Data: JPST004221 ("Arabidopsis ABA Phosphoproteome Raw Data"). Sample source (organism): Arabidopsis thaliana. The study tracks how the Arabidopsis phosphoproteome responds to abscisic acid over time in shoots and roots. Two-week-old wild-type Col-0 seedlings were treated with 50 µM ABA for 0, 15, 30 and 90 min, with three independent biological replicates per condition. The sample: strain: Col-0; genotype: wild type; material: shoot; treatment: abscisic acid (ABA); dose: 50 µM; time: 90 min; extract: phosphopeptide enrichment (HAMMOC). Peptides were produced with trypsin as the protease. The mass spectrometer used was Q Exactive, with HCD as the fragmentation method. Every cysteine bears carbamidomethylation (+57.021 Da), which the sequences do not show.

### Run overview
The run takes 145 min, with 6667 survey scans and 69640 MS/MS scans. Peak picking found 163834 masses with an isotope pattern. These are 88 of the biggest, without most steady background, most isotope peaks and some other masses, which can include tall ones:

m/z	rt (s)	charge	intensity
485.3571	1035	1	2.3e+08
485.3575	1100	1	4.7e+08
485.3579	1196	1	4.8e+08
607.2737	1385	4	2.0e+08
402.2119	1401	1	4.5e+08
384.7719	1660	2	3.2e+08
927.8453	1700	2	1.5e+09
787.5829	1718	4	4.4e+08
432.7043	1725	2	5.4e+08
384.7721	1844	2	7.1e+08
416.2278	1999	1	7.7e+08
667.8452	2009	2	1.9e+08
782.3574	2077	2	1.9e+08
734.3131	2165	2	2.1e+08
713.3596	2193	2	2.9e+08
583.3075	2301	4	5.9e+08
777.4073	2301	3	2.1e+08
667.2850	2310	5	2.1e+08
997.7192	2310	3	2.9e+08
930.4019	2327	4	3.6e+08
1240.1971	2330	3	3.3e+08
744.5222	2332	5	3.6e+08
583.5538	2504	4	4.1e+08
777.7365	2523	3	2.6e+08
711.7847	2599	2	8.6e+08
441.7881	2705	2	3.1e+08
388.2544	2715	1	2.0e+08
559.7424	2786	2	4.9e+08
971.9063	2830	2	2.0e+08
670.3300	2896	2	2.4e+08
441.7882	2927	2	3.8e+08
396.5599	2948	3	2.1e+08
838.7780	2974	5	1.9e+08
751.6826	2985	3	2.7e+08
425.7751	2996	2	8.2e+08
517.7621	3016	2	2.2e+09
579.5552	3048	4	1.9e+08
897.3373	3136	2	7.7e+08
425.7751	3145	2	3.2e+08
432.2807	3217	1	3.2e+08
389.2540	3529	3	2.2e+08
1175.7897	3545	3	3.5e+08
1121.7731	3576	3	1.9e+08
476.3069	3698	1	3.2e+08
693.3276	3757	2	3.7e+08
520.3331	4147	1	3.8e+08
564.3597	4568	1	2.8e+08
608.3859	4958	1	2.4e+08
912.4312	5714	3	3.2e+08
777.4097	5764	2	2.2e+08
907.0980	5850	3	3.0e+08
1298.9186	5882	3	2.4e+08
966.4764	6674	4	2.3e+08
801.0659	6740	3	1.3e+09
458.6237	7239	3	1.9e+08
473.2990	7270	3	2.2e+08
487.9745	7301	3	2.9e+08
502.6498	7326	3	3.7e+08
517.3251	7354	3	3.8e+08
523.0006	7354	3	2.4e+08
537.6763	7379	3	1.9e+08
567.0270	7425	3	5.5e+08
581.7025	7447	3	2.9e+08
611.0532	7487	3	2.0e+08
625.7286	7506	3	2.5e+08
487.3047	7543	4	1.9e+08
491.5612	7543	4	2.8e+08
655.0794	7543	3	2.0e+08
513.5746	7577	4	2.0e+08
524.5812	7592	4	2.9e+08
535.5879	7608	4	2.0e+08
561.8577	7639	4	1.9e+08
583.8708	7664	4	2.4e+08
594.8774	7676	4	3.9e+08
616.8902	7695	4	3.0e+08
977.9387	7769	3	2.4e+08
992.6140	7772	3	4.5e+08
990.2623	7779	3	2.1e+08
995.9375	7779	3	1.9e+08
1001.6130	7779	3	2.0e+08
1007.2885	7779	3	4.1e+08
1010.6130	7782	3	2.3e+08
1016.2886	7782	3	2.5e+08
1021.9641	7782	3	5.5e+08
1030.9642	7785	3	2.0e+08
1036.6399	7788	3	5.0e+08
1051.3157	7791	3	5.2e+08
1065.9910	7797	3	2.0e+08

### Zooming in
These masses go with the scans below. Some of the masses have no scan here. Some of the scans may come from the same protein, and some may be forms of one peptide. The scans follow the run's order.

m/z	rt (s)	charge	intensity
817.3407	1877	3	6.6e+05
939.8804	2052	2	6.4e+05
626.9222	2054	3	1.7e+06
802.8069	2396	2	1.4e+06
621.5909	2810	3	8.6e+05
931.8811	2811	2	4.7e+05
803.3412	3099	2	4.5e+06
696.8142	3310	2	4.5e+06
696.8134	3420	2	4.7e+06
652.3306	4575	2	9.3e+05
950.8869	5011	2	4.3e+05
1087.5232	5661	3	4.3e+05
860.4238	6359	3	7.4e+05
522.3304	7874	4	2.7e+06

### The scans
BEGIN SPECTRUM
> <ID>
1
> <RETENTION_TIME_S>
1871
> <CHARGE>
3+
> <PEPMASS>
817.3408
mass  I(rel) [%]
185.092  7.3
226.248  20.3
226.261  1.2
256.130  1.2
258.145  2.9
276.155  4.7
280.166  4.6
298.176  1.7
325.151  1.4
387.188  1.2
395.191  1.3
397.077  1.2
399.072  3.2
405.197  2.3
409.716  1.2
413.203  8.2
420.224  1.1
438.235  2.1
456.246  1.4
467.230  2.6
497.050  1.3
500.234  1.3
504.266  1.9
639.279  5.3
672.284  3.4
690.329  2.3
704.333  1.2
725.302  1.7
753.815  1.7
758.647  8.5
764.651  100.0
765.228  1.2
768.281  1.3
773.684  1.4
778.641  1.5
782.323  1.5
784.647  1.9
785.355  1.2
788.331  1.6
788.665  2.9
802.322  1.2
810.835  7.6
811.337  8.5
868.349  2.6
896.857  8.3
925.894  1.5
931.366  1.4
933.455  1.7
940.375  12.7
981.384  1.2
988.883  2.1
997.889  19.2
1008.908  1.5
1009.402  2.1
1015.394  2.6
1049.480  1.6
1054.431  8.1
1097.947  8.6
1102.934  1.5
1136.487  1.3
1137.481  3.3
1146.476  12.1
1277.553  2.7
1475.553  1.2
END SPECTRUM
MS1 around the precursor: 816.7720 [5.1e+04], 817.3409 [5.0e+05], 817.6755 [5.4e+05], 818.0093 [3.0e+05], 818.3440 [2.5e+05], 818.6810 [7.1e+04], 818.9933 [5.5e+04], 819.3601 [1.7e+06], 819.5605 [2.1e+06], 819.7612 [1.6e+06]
Leading candidate: SAPSLDSGDGGGGDGGDDDKGEVEEK (very strong)
From: Chloroplast processing peptidase (PLSP1, Q8H0W1)
Explained peaks:
PS internal	185.092
b3+	256.130
y2-H2O+	258.145
y2+	276.155
PSL-H2O internal	280.166
PSL internal	298.176
b4-H2O+	325.151
y3-H2O+	387.188
y3+	405.197
y7++	409.716
PSLD internal	413.203
b5-H2O+	438.235
b5+	456.246
y8++	467.230
PSLDS internal	500.234
y4+	504.266
y12++	639.279
y6+	690.329
y14++	725.302
y15++	753.815
y24+++	764.651
y16++	782.323
y25+++	788.331
y25+++ isotope	788.665
y17-NH3++	802.322
y17++	810.835
precursor-H2O+++	811.337
y18++	868.349
y19++	896.857
y20-H2O++	931.366
y8+	933.455
y20++	940.375
y21-H2O++	988.883
y21++	997.889
y22++	1054.431
y23++	1097.947
y24++	1146.476
y12+	1277.553

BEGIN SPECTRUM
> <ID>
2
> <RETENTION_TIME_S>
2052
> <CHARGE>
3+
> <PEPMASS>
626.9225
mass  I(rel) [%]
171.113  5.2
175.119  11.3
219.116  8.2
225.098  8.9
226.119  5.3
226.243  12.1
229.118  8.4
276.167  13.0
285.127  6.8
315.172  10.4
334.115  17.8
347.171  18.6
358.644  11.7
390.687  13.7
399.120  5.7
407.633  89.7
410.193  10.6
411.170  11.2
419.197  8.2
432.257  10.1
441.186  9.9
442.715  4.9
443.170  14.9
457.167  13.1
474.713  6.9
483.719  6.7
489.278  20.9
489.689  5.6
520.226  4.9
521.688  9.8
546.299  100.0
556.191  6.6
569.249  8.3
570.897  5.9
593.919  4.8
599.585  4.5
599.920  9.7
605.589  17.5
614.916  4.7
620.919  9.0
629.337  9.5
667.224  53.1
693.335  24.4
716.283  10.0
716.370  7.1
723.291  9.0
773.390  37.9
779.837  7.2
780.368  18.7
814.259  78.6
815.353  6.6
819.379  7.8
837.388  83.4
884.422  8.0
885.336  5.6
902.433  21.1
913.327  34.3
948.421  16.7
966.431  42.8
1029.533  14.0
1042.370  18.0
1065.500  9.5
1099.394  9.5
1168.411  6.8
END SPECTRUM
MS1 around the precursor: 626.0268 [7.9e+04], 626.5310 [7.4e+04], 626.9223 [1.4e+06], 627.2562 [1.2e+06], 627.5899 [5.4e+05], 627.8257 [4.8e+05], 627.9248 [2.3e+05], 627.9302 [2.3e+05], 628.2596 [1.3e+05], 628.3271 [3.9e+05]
Leading candidate: HSS(ph)FQM(ox)VEGSM(ox)GGGVTR (strong); else HS(ph)SFQM(ox)VEGSM(ox)GGGVTR (very weak)
Positional isomers that this scan does not fully resolve.
From: G-box-binding factor 4 (GBF4, P42777)
Explained peaks for the first candidate:
y1+	175.119
b2+	225.098
VE internal	229.118
y2+	276.167
b5-H3PO4++	285.127
y7-CH4SO++	315.172
b5++	334.115
y7++	347.171
b6-H3PO4++	358.644
y8++	390.687
b6-NH3++	399.120
b6++	407.633
y9-H2O++	410.193
y9++	419.197
y4+	432.257
b4-H3PO4+	441.186
b7++	457.167
y10-H2O++	474.713
y10++	483.719
y5+	489.278
b8++	521.688
y6+	546.299
b5-H3PO4+	569.249
precursor-CH4SO+++	605.589
precursor-H2O+++	620.919
y7-CH4SO+	629.337
b5+	667.224
y7+	693.335
b6-H3PO4+	716.283
y8-CH4SO+	716.370
y9-CH4SO+	773.390
y8+	780.368
b6+	814.259
b7-H3PO4+	815.353
y9-H2O+	819.379
y9+	837.388
a7+	885.336
y10-CH4SO+	902.433
b7+	913.327
y10-H2O+	948.421
y10+	966.431
b8+	1042.370
y11+	1065.500
b9+	1099.394
b10-H2O+	1168.411

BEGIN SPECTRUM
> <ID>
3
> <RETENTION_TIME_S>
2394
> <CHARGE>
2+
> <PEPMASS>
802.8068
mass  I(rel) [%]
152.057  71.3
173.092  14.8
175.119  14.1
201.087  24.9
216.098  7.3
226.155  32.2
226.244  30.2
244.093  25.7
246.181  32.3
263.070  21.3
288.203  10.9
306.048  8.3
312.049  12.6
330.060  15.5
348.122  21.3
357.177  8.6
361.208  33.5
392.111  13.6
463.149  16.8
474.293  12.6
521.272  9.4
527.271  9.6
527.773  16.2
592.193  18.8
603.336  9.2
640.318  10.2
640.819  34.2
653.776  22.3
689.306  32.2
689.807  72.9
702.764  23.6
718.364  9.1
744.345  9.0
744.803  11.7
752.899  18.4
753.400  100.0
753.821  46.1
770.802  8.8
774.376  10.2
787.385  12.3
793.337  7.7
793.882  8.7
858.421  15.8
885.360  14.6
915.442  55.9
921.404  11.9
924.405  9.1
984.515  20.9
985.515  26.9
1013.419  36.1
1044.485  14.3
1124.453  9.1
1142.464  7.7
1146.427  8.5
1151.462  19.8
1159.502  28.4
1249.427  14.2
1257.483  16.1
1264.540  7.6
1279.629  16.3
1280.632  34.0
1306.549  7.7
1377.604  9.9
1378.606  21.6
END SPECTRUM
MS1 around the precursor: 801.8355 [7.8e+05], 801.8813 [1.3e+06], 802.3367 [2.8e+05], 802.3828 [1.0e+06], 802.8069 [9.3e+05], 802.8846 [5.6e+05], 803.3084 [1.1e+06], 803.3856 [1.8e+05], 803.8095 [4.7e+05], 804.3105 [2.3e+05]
Leading candidate: AEM(ox)DEGAS(ph)DEIDVK (very strong)
From: G-box-binding factor 4 (GBF4, P42777)
Explained peaks:
a2+	173.092
b2+	201.087
y2+	246.181
b3+	348.122
y3+	361.208
EM(ox)D internal	392.111
b4+	463.149
y4+	474.293
b5+	592.193
y5+	603.336
y12-H3PO4++	653.776
y12++	702.764
y6+	718.364
precursor-H3PO4++	753.821
precursor-CH4SO++	770.802
y7-H3PO4+	787.385
y8-H3PO4+	858.421
y7+	885.360
y9-H3PO4+	915.442
y9+	1013.419
y10-H3PO4+	1044.485
y10-H2O+	1124.453
y10+	1142.464
b11-H3PO4+	1146.427
y11-H3PO4+	1159.502
y11+	1257.483
y12-H3PO4+	1306.549

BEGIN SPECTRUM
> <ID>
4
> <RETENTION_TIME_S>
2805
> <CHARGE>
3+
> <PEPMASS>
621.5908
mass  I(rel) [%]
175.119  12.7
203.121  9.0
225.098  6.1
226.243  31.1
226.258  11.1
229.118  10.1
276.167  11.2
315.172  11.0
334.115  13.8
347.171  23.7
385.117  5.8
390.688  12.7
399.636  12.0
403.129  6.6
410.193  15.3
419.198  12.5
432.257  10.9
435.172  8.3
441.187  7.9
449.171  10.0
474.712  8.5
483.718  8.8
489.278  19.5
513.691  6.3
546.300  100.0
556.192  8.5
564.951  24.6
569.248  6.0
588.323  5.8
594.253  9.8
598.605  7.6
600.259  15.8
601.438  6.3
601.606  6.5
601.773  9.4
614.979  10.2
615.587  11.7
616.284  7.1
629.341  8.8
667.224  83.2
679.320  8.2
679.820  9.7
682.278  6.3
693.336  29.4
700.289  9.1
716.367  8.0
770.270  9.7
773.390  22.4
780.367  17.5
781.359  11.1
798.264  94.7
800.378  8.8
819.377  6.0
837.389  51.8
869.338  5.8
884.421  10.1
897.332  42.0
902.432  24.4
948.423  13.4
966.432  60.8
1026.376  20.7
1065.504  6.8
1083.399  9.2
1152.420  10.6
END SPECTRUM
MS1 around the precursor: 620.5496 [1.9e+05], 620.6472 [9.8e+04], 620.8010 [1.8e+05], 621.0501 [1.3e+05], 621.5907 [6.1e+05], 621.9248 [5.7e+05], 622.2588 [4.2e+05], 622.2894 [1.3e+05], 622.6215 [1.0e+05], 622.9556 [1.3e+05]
Relative to scan 2, this peptide measures about 16.00 Da lighter. Recurring here: scan 2's y7++, y8+, y8++, y9+, y9++, y10+, y10++ and y11+. Moved by the same mass, divided by the ion's charge: that scan's b6+ to 798.264, b6++ to 399.636, b7+ to 897.332, b7++ to 449.171, b8+ to 1026.376.
Leading candidate: HSS(ph)FQMVEGSM(ox)GGGVTR (strong); else HS(ph)SFQMVEGSM(ox)GGGVTR (very weak)
Positional isomers that this scan does not fully resolve.
From: G-box-binding factor 4 (GBF4, P42777)
Explained peaks for the first candidate:
y1+	175.119
b2+	225.098
VE internal	229.118
y2+	276.167
y7-CH4SO++	315.172
b5++	334.115
y7++	347.171
y8++	390.688
b6++	399.636
y9-H2O++	410.193
y9++	419.198
y4+	432.257
b4-H3PO4+	441.187
b7++	449.171
y10-H2O++	474.712
y10++	483.718
y5+	489.278
b8++	513.691
y6+	546.300
b5-H3PO4+	569.248
precursor-CH4SO+++	600.259
precursor-H2O+++	615.587
y7-CH4SO+	629.341
b5+	667.224
y7+	693.336
b6-H3PO4+	700.289
y8-CH4SO+	716.367
a6+	770.270
y9-CH4SO+	773.390
y8+	780.367
b6+	798.264
y9-H2O+	819.377
y9+	837.389
a7+	869.338
b7+	897.332
y10-CH4SO+	902.432
y10-H2O+	948.423
y10+	966.432
b8+	1026.376
y11+	1065.504
b9+	1083.399
b10-H2O+	1152.420

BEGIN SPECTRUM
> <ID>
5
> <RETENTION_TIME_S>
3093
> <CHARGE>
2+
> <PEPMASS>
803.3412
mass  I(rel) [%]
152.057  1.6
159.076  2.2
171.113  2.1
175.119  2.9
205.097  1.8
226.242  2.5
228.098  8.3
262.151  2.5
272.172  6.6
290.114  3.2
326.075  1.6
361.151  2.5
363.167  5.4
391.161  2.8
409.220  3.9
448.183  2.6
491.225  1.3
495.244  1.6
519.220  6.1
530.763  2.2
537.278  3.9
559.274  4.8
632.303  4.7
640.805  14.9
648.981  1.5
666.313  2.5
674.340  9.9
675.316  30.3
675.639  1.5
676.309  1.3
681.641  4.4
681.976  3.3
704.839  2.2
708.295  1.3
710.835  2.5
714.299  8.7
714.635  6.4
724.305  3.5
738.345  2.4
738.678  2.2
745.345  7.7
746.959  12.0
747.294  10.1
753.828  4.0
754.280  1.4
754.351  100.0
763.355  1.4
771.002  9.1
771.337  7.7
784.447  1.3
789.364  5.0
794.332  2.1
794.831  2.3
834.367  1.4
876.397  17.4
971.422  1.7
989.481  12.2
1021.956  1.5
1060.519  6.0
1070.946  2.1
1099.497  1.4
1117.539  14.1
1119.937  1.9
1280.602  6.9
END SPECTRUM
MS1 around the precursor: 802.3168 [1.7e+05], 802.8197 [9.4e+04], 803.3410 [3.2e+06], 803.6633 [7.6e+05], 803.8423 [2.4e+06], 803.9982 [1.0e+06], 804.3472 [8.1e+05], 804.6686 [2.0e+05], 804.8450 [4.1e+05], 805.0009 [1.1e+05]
Leading candidate: SAS(ph)YGALSDHQFSR (very strong)
From: Methylenetetrahydrofolate reductase (NADH) 2 (MTHFR2, O80585)
Explained peaks:
b2+	159.076
y1+	175.119
b3-H3PO4+	228.098
y2+	262.151
b3+	326.075
QFS internal	363.167
b4-H3PO4+	391.161
y3+	409.220
b5-H3PO4+	448.183
y8++	495.244
b6-H3PO4+	519.220
y9++	530.763
y4+	537.278
y10++	559.274
b7-H3PO4+	632.303
y11++	640.805
y5+	674.340
y12-H3PO4++	675.316
y13-H3PO4++	710.835
y12++	724.305
precursor-H3PO4++	754.351
y6+	789.364
precursor-H2O++	794.332
precursor-NH3++	794.831
b9-H3PO4+	834.367
y7+	876.397
b10-H3PO4+	971.422
y8+	989.481
y9+	1060.519
y10+	1117.539
y11+	1280.602

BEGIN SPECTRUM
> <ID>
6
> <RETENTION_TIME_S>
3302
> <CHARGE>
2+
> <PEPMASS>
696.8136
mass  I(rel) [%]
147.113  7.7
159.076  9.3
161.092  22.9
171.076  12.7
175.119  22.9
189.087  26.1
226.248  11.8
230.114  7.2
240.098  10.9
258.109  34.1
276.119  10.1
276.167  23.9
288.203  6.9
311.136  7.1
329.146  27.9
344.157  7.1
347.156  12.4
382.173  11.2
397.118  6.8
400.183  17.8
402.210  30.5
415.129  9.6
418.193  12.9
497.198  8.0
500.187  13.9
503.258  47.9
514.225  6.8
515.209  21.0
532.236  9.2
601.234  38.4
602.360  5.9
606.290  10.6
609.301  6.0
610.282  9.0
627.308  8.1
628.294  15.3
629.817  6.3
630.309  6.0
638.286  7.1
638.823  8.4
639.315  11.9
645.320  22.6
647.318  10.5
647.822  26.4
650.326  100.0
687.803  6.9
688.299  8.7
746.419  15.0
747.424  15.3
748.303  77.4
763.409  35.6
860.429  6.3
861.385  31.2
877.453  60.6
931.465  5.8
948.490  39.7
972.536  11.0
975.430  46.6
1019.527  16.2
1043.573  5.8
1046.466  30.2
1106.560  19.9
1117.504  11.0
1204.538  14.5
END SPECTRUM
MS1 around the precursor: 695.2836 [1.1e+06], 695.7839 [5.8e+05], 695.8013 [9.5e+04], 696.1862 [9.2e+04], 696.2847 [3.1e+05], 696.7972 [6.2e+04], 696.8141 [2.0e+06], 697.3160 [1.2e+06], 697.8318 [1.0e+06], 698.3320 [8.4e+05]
Leading candidate: TSSAANLFTGS(ph)TR (strong); else TSSAANLFTGST(ph)R (very weak)
Positional isomers that this scan does not fully resolve.
From: Protein-tyrosine-phosphatase PTP1 (PTP1, O82656)
Explained peaks for the first candidate:
SA internal	159.076
a2+	161.092
b2-H2O+	171.076
y1+	175.119
b2+	189.087
SAA internal	230.114
b3-H2O+	258.109
b3+	276.119
y2+	276.167
b4-H2O+	329.146
SAAN internal	344.157
b4+	347.156
b5-H2O+	400.183
y4-H3PO4+	402.210
b5+	418.193
y4+	500.187
y5-H3PO4+	503.258
b6-H2O+	514.225
b6-NH3+	515.209
b6+	532.236
y5+	601.234
b7-H2O+	627.308
b7-NH3+	628.294
b7+	645.320
precursor-H3PO4++	647.822
y6-H3PO4+	650.326
precursor-H2O++	687.803
precursor-NH3++	688.299
y6+	748.303
y7-H3PO4+	763.409
y7+	861.385
y8-H3PO4+	877.453
y9-H3PO4+	948.490
y8+	975.430
y10-H3PO4+	1019.527
y9+	1046.466
y11-H3PO4+	1106.560
y10+	1117.504
y11+	1204.538

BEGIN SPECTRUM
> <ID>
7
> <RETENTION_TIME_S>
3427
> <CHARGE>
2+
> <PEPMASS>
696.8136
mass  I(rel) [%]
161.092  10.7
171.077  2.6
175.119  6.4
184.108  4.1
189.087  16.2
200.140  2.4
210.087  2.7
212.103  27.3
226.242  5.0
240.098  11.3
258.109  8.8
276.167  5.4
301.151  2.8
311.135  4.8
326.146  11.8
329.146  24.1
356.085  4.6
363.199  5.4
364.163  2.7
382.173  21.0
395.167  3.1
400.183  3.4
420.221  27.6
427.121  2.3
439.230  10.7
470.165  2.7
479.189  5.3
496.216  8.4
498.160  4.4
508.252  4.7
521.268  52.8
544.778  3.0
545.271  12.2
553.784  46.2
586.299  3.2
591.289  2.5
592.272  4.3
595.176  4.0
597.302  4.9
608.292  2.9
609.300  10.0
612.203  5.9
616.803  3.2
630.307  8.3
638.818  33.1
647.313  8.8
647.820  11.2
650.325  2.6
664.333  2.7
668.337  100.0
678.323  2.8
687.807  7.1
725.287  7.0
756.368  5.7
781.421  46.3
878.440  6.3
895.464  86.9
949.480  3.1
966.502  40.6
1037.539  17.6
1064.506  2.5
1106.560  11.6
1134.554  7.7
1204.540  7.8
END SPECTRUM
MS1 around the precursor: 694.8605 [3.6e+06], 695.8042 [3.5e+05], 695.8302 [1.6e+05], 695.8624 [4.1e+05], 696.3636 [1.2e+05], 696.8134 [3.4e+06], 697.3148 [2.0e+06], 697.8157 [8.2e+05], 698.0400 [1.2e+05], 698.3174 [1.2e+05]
The same precursor as scan 6, but 2 min later. A modification may sit on another residue here, which would move the fragments between the two sites. The peaks in common include that scan's b2+, y1+, y2+ and y11+.
Leading candidate: TSS(ph)AANLFTGSTR (very strong)
From: Protein-tyrosine-phosphatase PTP1 (PTP1, O82656)
Explained peaks:
a2+	161.092
b2-H2O+	171.077
y1+	175.119
b2+	189.087
b3-H3PO4+	258.109
y2+	276.167
b4-H3PO4+	329.146
b3+	356.085
y3+	363.199
b5-H3PO4+	400.183
y4+	420.221
b4+	427.121
y8-H2O++	439.230
a5+	470.165
b5+	498.160
y5+	521.268
y11-H3PO4++	553.784
b6-NH3+	595.176
y12-H3PO4++	597.302
b6+	612.203
precursor-H3PO4++	647.820
y6-H2O+	650.325
y6+	668.337
precursor-H2O++	687.807
b7+	725.287
y7+	781.421
y8-NH3+	878.440
y8+	895.464
y9-NH3+	949.480
y9+	966.502
y10+	1037.539
y11-H3PO4+	1106.560
y11+	1204.540

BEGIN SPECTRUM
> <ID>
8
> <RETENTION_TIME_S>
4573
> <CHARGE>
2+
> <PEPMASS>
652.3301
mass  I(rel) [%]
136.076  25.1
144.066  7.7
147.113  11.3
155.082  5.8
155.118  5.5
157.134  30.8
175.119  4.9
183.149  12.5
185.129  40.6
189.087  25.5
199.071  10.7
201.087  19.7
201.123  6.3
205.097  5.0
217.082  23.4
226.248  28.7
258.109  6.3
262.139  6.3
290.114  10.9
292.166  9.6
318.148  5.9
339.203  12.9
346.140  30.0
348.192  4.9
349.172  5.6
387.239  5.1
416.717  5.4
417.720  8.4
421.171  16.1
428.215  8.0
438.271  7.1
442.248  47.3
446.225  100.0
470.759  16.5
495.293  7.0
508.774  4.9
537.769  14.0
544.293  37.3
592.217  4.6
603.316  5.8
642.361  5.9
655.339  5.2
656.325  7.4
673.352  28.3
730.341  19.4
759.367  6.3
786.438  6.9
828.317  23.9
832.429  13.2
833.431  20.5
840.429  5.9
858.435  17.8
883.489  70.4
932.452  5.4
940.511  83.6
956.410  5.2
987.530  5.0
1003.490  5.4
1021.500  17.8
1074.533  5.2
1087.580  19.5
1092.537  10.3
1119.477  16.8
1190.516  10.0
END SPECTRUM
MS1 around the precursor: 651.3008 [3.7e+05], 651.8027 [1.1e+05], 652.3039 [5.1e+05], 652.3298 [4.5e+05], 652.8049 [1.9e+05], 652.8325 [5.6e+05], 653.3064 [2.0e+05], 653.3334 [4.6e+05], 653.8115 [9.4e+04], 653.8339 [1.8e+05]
Leading candidate: DTFGPIQVPSDK (very strong)
From: Fumarate hydratase 1, mitochondrial (FUM1, P93033) (or a close relative)
Explained peaks:
y1+	147.113
GP internal	155.082
a2+	189.087
b2-H2O+	199.071
FG internal	205.097
b2+	217.082
y2+	262.139
PIQ internal	339.203
b3-H2O+	346.140
y3+	349.172
b4+	421.171
y4-H2O+	428.215
PIQV internal	438.271
y8++	442.248
y4+	446.225
y9++	470.759
y10++	544.293
y6-H2O+	655.339
y6-NH3+	656.325
y6+	673.352
b7+	759.367
y7+	786.438
b8-H2O+	840.429
b8+	858.435
y8+	883.489
y9+	940.511
y10+	1087.580

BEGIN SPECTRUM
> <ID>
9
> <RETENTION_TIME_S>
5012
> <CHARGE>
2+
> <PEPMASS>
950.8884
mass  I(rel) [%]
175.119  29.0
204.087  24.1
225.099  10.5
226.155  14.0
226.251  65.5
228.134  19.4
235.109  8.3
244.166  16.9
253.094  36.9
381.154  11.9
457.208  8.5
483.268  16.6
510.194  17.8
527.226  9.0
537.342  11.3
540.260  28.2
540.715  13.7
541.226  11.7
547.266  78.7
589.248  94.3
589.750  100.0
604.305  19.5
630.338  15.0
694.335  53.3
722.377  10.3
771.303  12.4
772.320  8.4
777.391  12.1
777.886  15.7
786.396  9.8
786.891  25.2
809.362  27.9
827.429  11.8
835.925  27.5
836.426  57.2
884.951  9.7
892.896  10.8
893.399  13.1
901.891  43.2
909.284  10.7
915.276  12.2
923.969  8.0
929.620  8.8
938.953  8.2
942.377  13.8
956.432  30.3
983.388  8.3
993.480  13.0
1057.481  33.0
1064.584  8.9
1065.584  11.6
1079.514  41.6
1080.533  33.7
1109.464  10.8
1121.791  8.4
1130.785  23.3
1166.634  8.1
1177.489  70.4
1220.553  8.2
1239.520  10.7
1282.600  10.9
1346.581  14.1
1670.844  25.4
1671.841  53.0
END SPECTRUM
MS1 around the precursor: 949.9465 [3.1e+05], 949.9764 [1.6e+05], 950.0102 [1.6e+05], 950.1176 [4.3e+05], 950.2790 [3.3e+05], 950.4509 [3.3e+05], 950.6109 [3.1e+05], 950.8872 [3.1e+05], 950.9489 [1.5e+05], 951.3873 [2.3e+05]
Leading candidate: LNNDGS(ph)YTFDFPM(ox)QR (very strong)
From: G-box-binding factor 4 (GBF4, P42777)
Explained peaks:
y1+	175.119
b2+	228.134
b4+	457.208
y4-CH4SO+	483.268
y4+	547.266
y5-CH4SO+	630.338
y5+	694.335
y6+	809.362
precursor-H3PO4++	901.891
precursor-NH3++	942.377
y7+	956.432
y8-CH4SO+	993.480
y8+	1057.481
b10-H3PO4+	1109.464
y9+	1220.553
y11-H3PO4+	1346.581

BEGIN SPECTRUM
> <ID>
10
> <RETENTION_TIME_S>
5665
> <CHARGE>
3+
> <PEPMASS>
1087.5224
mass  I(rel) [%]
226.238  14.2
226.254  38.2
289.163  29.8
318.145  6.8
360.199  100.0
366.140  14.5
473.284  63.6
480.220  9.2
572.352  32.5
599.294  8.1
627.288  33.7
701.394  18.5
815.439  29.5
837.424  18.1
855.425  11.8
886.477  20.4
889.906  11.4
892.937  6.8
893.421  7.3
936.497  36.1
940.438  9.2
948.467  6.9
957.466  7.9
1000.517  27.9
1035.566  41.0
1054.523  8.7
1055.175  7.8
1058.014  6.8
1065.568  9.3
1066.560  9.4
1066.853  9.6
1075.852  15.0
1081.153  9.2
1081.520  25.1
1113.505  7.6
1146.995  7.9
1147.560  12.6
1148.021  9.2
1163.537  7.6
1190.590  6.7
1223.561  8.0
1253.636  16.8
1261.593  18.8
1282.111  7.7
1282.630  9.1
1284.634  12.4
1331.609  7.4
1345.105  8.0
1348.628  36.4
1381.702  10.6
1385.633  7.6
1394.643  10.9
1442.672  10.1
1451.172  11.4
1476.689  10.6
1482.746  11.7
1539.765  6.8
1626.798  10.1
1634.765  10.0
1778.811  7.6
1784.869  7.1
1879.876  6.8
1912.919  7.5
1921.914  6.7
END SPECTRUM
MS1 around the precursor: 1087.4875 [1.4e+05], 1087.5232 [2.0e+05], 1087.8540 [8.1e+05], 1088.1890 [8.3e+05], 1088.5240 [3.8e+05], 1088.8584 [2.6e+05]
Leading candidate: LNDHFPLVVW(diox)QTGSGTQSNM(ox)NANEVIANR (strong)
From: Fumarate hydratase 1, mitochondrial (FUM1, P93033) (or a close relative)
Explained peaks:
y2+	289.163
VW(diox) internal	318.145
y3+	360.199
y4+	473.284
b4+	480.220
y5+	572.352
a5+	599.294
b5+	627.288
y6+	701.394
y7+	815.439
b7+	837.424
y8+	886.477
y17++	889.906
b16++	892.937
b8+	936.497
y18++	940.438
y9+	1000.517
b9+	1035.566
precursor-H2O+++	1081.520
y20++	1113.505
y10+	1147.560
b22++	1223.561
b10+	1253.636
y11+	1261.593
y12-CH4SO+	1284.634
y12-NH3+	1331.609
b24++	1345.105
y12+	1348.628
b11+	1381.702
b25-H2O++	1385.633
b25++	1394.643
b26-NH3++	1442.672
b26++	1451.172
y13+	1476.689
b12+	1482.746
b13+	1539.765
b14+	1626.798
y15+	1634.765
y17+	1778.811
b16+	1784.869
y18+	1879.876
b17+	1912.919

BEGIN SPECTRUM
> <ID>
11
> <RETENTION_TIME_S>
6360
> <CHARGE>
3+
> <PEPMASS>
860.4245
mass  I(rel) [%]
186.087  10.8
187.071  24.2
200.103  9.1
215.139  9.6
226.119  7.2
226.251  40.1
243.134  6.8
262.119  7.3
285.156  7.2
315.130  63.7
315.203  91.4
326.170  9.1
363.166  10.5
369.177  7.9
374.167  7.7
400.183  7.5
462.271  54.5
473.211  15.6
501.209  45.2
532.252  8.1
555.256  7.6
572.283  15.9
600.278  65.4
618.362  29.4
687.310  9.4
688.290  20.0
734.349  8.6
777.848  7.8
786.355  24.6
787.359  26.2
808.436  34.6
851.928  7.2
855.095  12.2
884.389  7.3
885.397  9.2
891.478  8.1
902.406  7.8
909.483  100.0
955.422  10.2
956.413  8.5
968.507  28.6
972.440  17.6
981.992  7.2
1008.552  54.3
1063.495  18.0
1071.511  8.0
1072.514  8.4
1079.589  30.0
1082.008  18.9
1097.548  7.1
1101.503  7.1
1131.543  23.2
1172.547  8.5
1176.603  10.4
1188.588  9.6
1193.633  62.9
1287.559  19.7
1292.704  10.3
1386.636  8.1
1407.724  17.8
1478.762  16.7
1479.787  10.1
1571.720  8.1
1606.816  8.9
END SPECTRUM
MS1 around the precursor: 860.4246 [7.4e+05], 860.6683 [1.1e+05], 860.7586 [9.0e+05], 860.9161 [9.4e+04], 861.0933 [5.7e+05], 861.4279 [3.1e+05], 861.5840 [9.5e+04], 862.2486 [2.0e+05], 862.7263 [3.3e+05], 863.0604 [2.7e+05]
Leading candidate: GEQWVSNTAQADVNAVTW(kyn)GVFPAK (strong)
From: Methylenetetrahydrofolate reductase (NADH) 2 (MTHFR2, O80585)
Explained peaks:
NA internal	186.087
b2+	187.071
AQ internal	200.103
VNA internal	285.156
b3+	315.130
y3+	315.203
SNTA internal	374.167
ADVN internal	400.183
y4+	462.271
a4+	473.211
b4+	501.209
a5+	572.283
b5+	600.278
y6+	618.362
b6+	687.310
y7+	808.436
b8-H2O+	884.389
y8-H2O+	891.478
b8+	902.406
y8+	909.483
b9-H2O+	955.422
b9-NH3+	956.413
y9+	1008.552
y10+	1079.589
b10+	1101.503
y11-NH3+	1176.603
y22-NH3++	1188.588
y11+	1193.633
b12+	1287.559
y12+	1292.704
b13+	1386.636
y13+	1407.724
y14+	1478.762
b15+	1571.720
y15+	1606.816

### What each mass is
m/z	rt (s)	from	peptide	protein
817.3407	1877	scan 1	SAPSLDSGDGGGGDGGDDDKGEVEEK	PLSP1
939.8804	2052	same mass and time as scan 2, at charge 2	HSS(ph)FQM(ox)VEGSM(ox)GGGVTR (site uncertain)	GBF4
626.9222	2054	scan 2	HSS(ph)FQM(ox)VEGSM(ox)GGGVTR (site uncertain)	GBF4
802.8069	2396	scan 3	AEM(ox)DEGAS(ph)DEIDVK	GBF4
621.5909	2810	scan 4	HSS(ph)FQMVEGSM(ox)GGGVTR (site uncertain)	GBF4
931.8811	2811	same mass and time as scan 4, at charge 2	HSS(ph)FQMVEGSM(ox)GGGVTR (site uncertain)	GBF4
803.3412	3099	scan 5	SAS(ph)YGALSDHQFSR	MTHFR2
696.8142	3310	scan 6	TSSAANLFTGS(ph)TR (site uncertain)	PTP1
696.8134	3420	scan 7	TSS(ph)AANLFTGSTR	PTP1
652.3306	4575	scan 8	DTFGPIQVPSDK	FUM1 (or a close relative)
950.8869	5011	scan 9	LNNDGS(ph)YTFDFPM(ox)QR	GBF4
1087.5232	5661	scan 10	LNDHFPLVVW(diox)QTGSGTQSNM(ox)NANEVIANR	FUM1 (or a close relative)
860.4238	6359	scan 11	GEQWVSNTAQADVNAVTW(kyn)GVFPAK	MTHFR2
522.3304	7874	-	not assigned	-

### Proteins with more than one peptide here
- Scans 2, 3, 4 and 9: 3 peptides of G-box-binding factor 4 (GBF4, P42777). These scans cover residues 122-135 and 141-172 of its 270 residues.
- Scans 5 and 11: 2 peptides of Methylenetetrahydrofolate reductase (NADH) 2 (MTHFR2, O80585). These scans cover residues 359-372 and 500-523 of its 594 residues.
- Scans 8 and 10: 2 peptides of Fumarate hydratase 1, mitochondrial (FUM1, P93033). These scans cover residues 37-48 and 114-142 of its 492 residues. Each could also come from a close relative.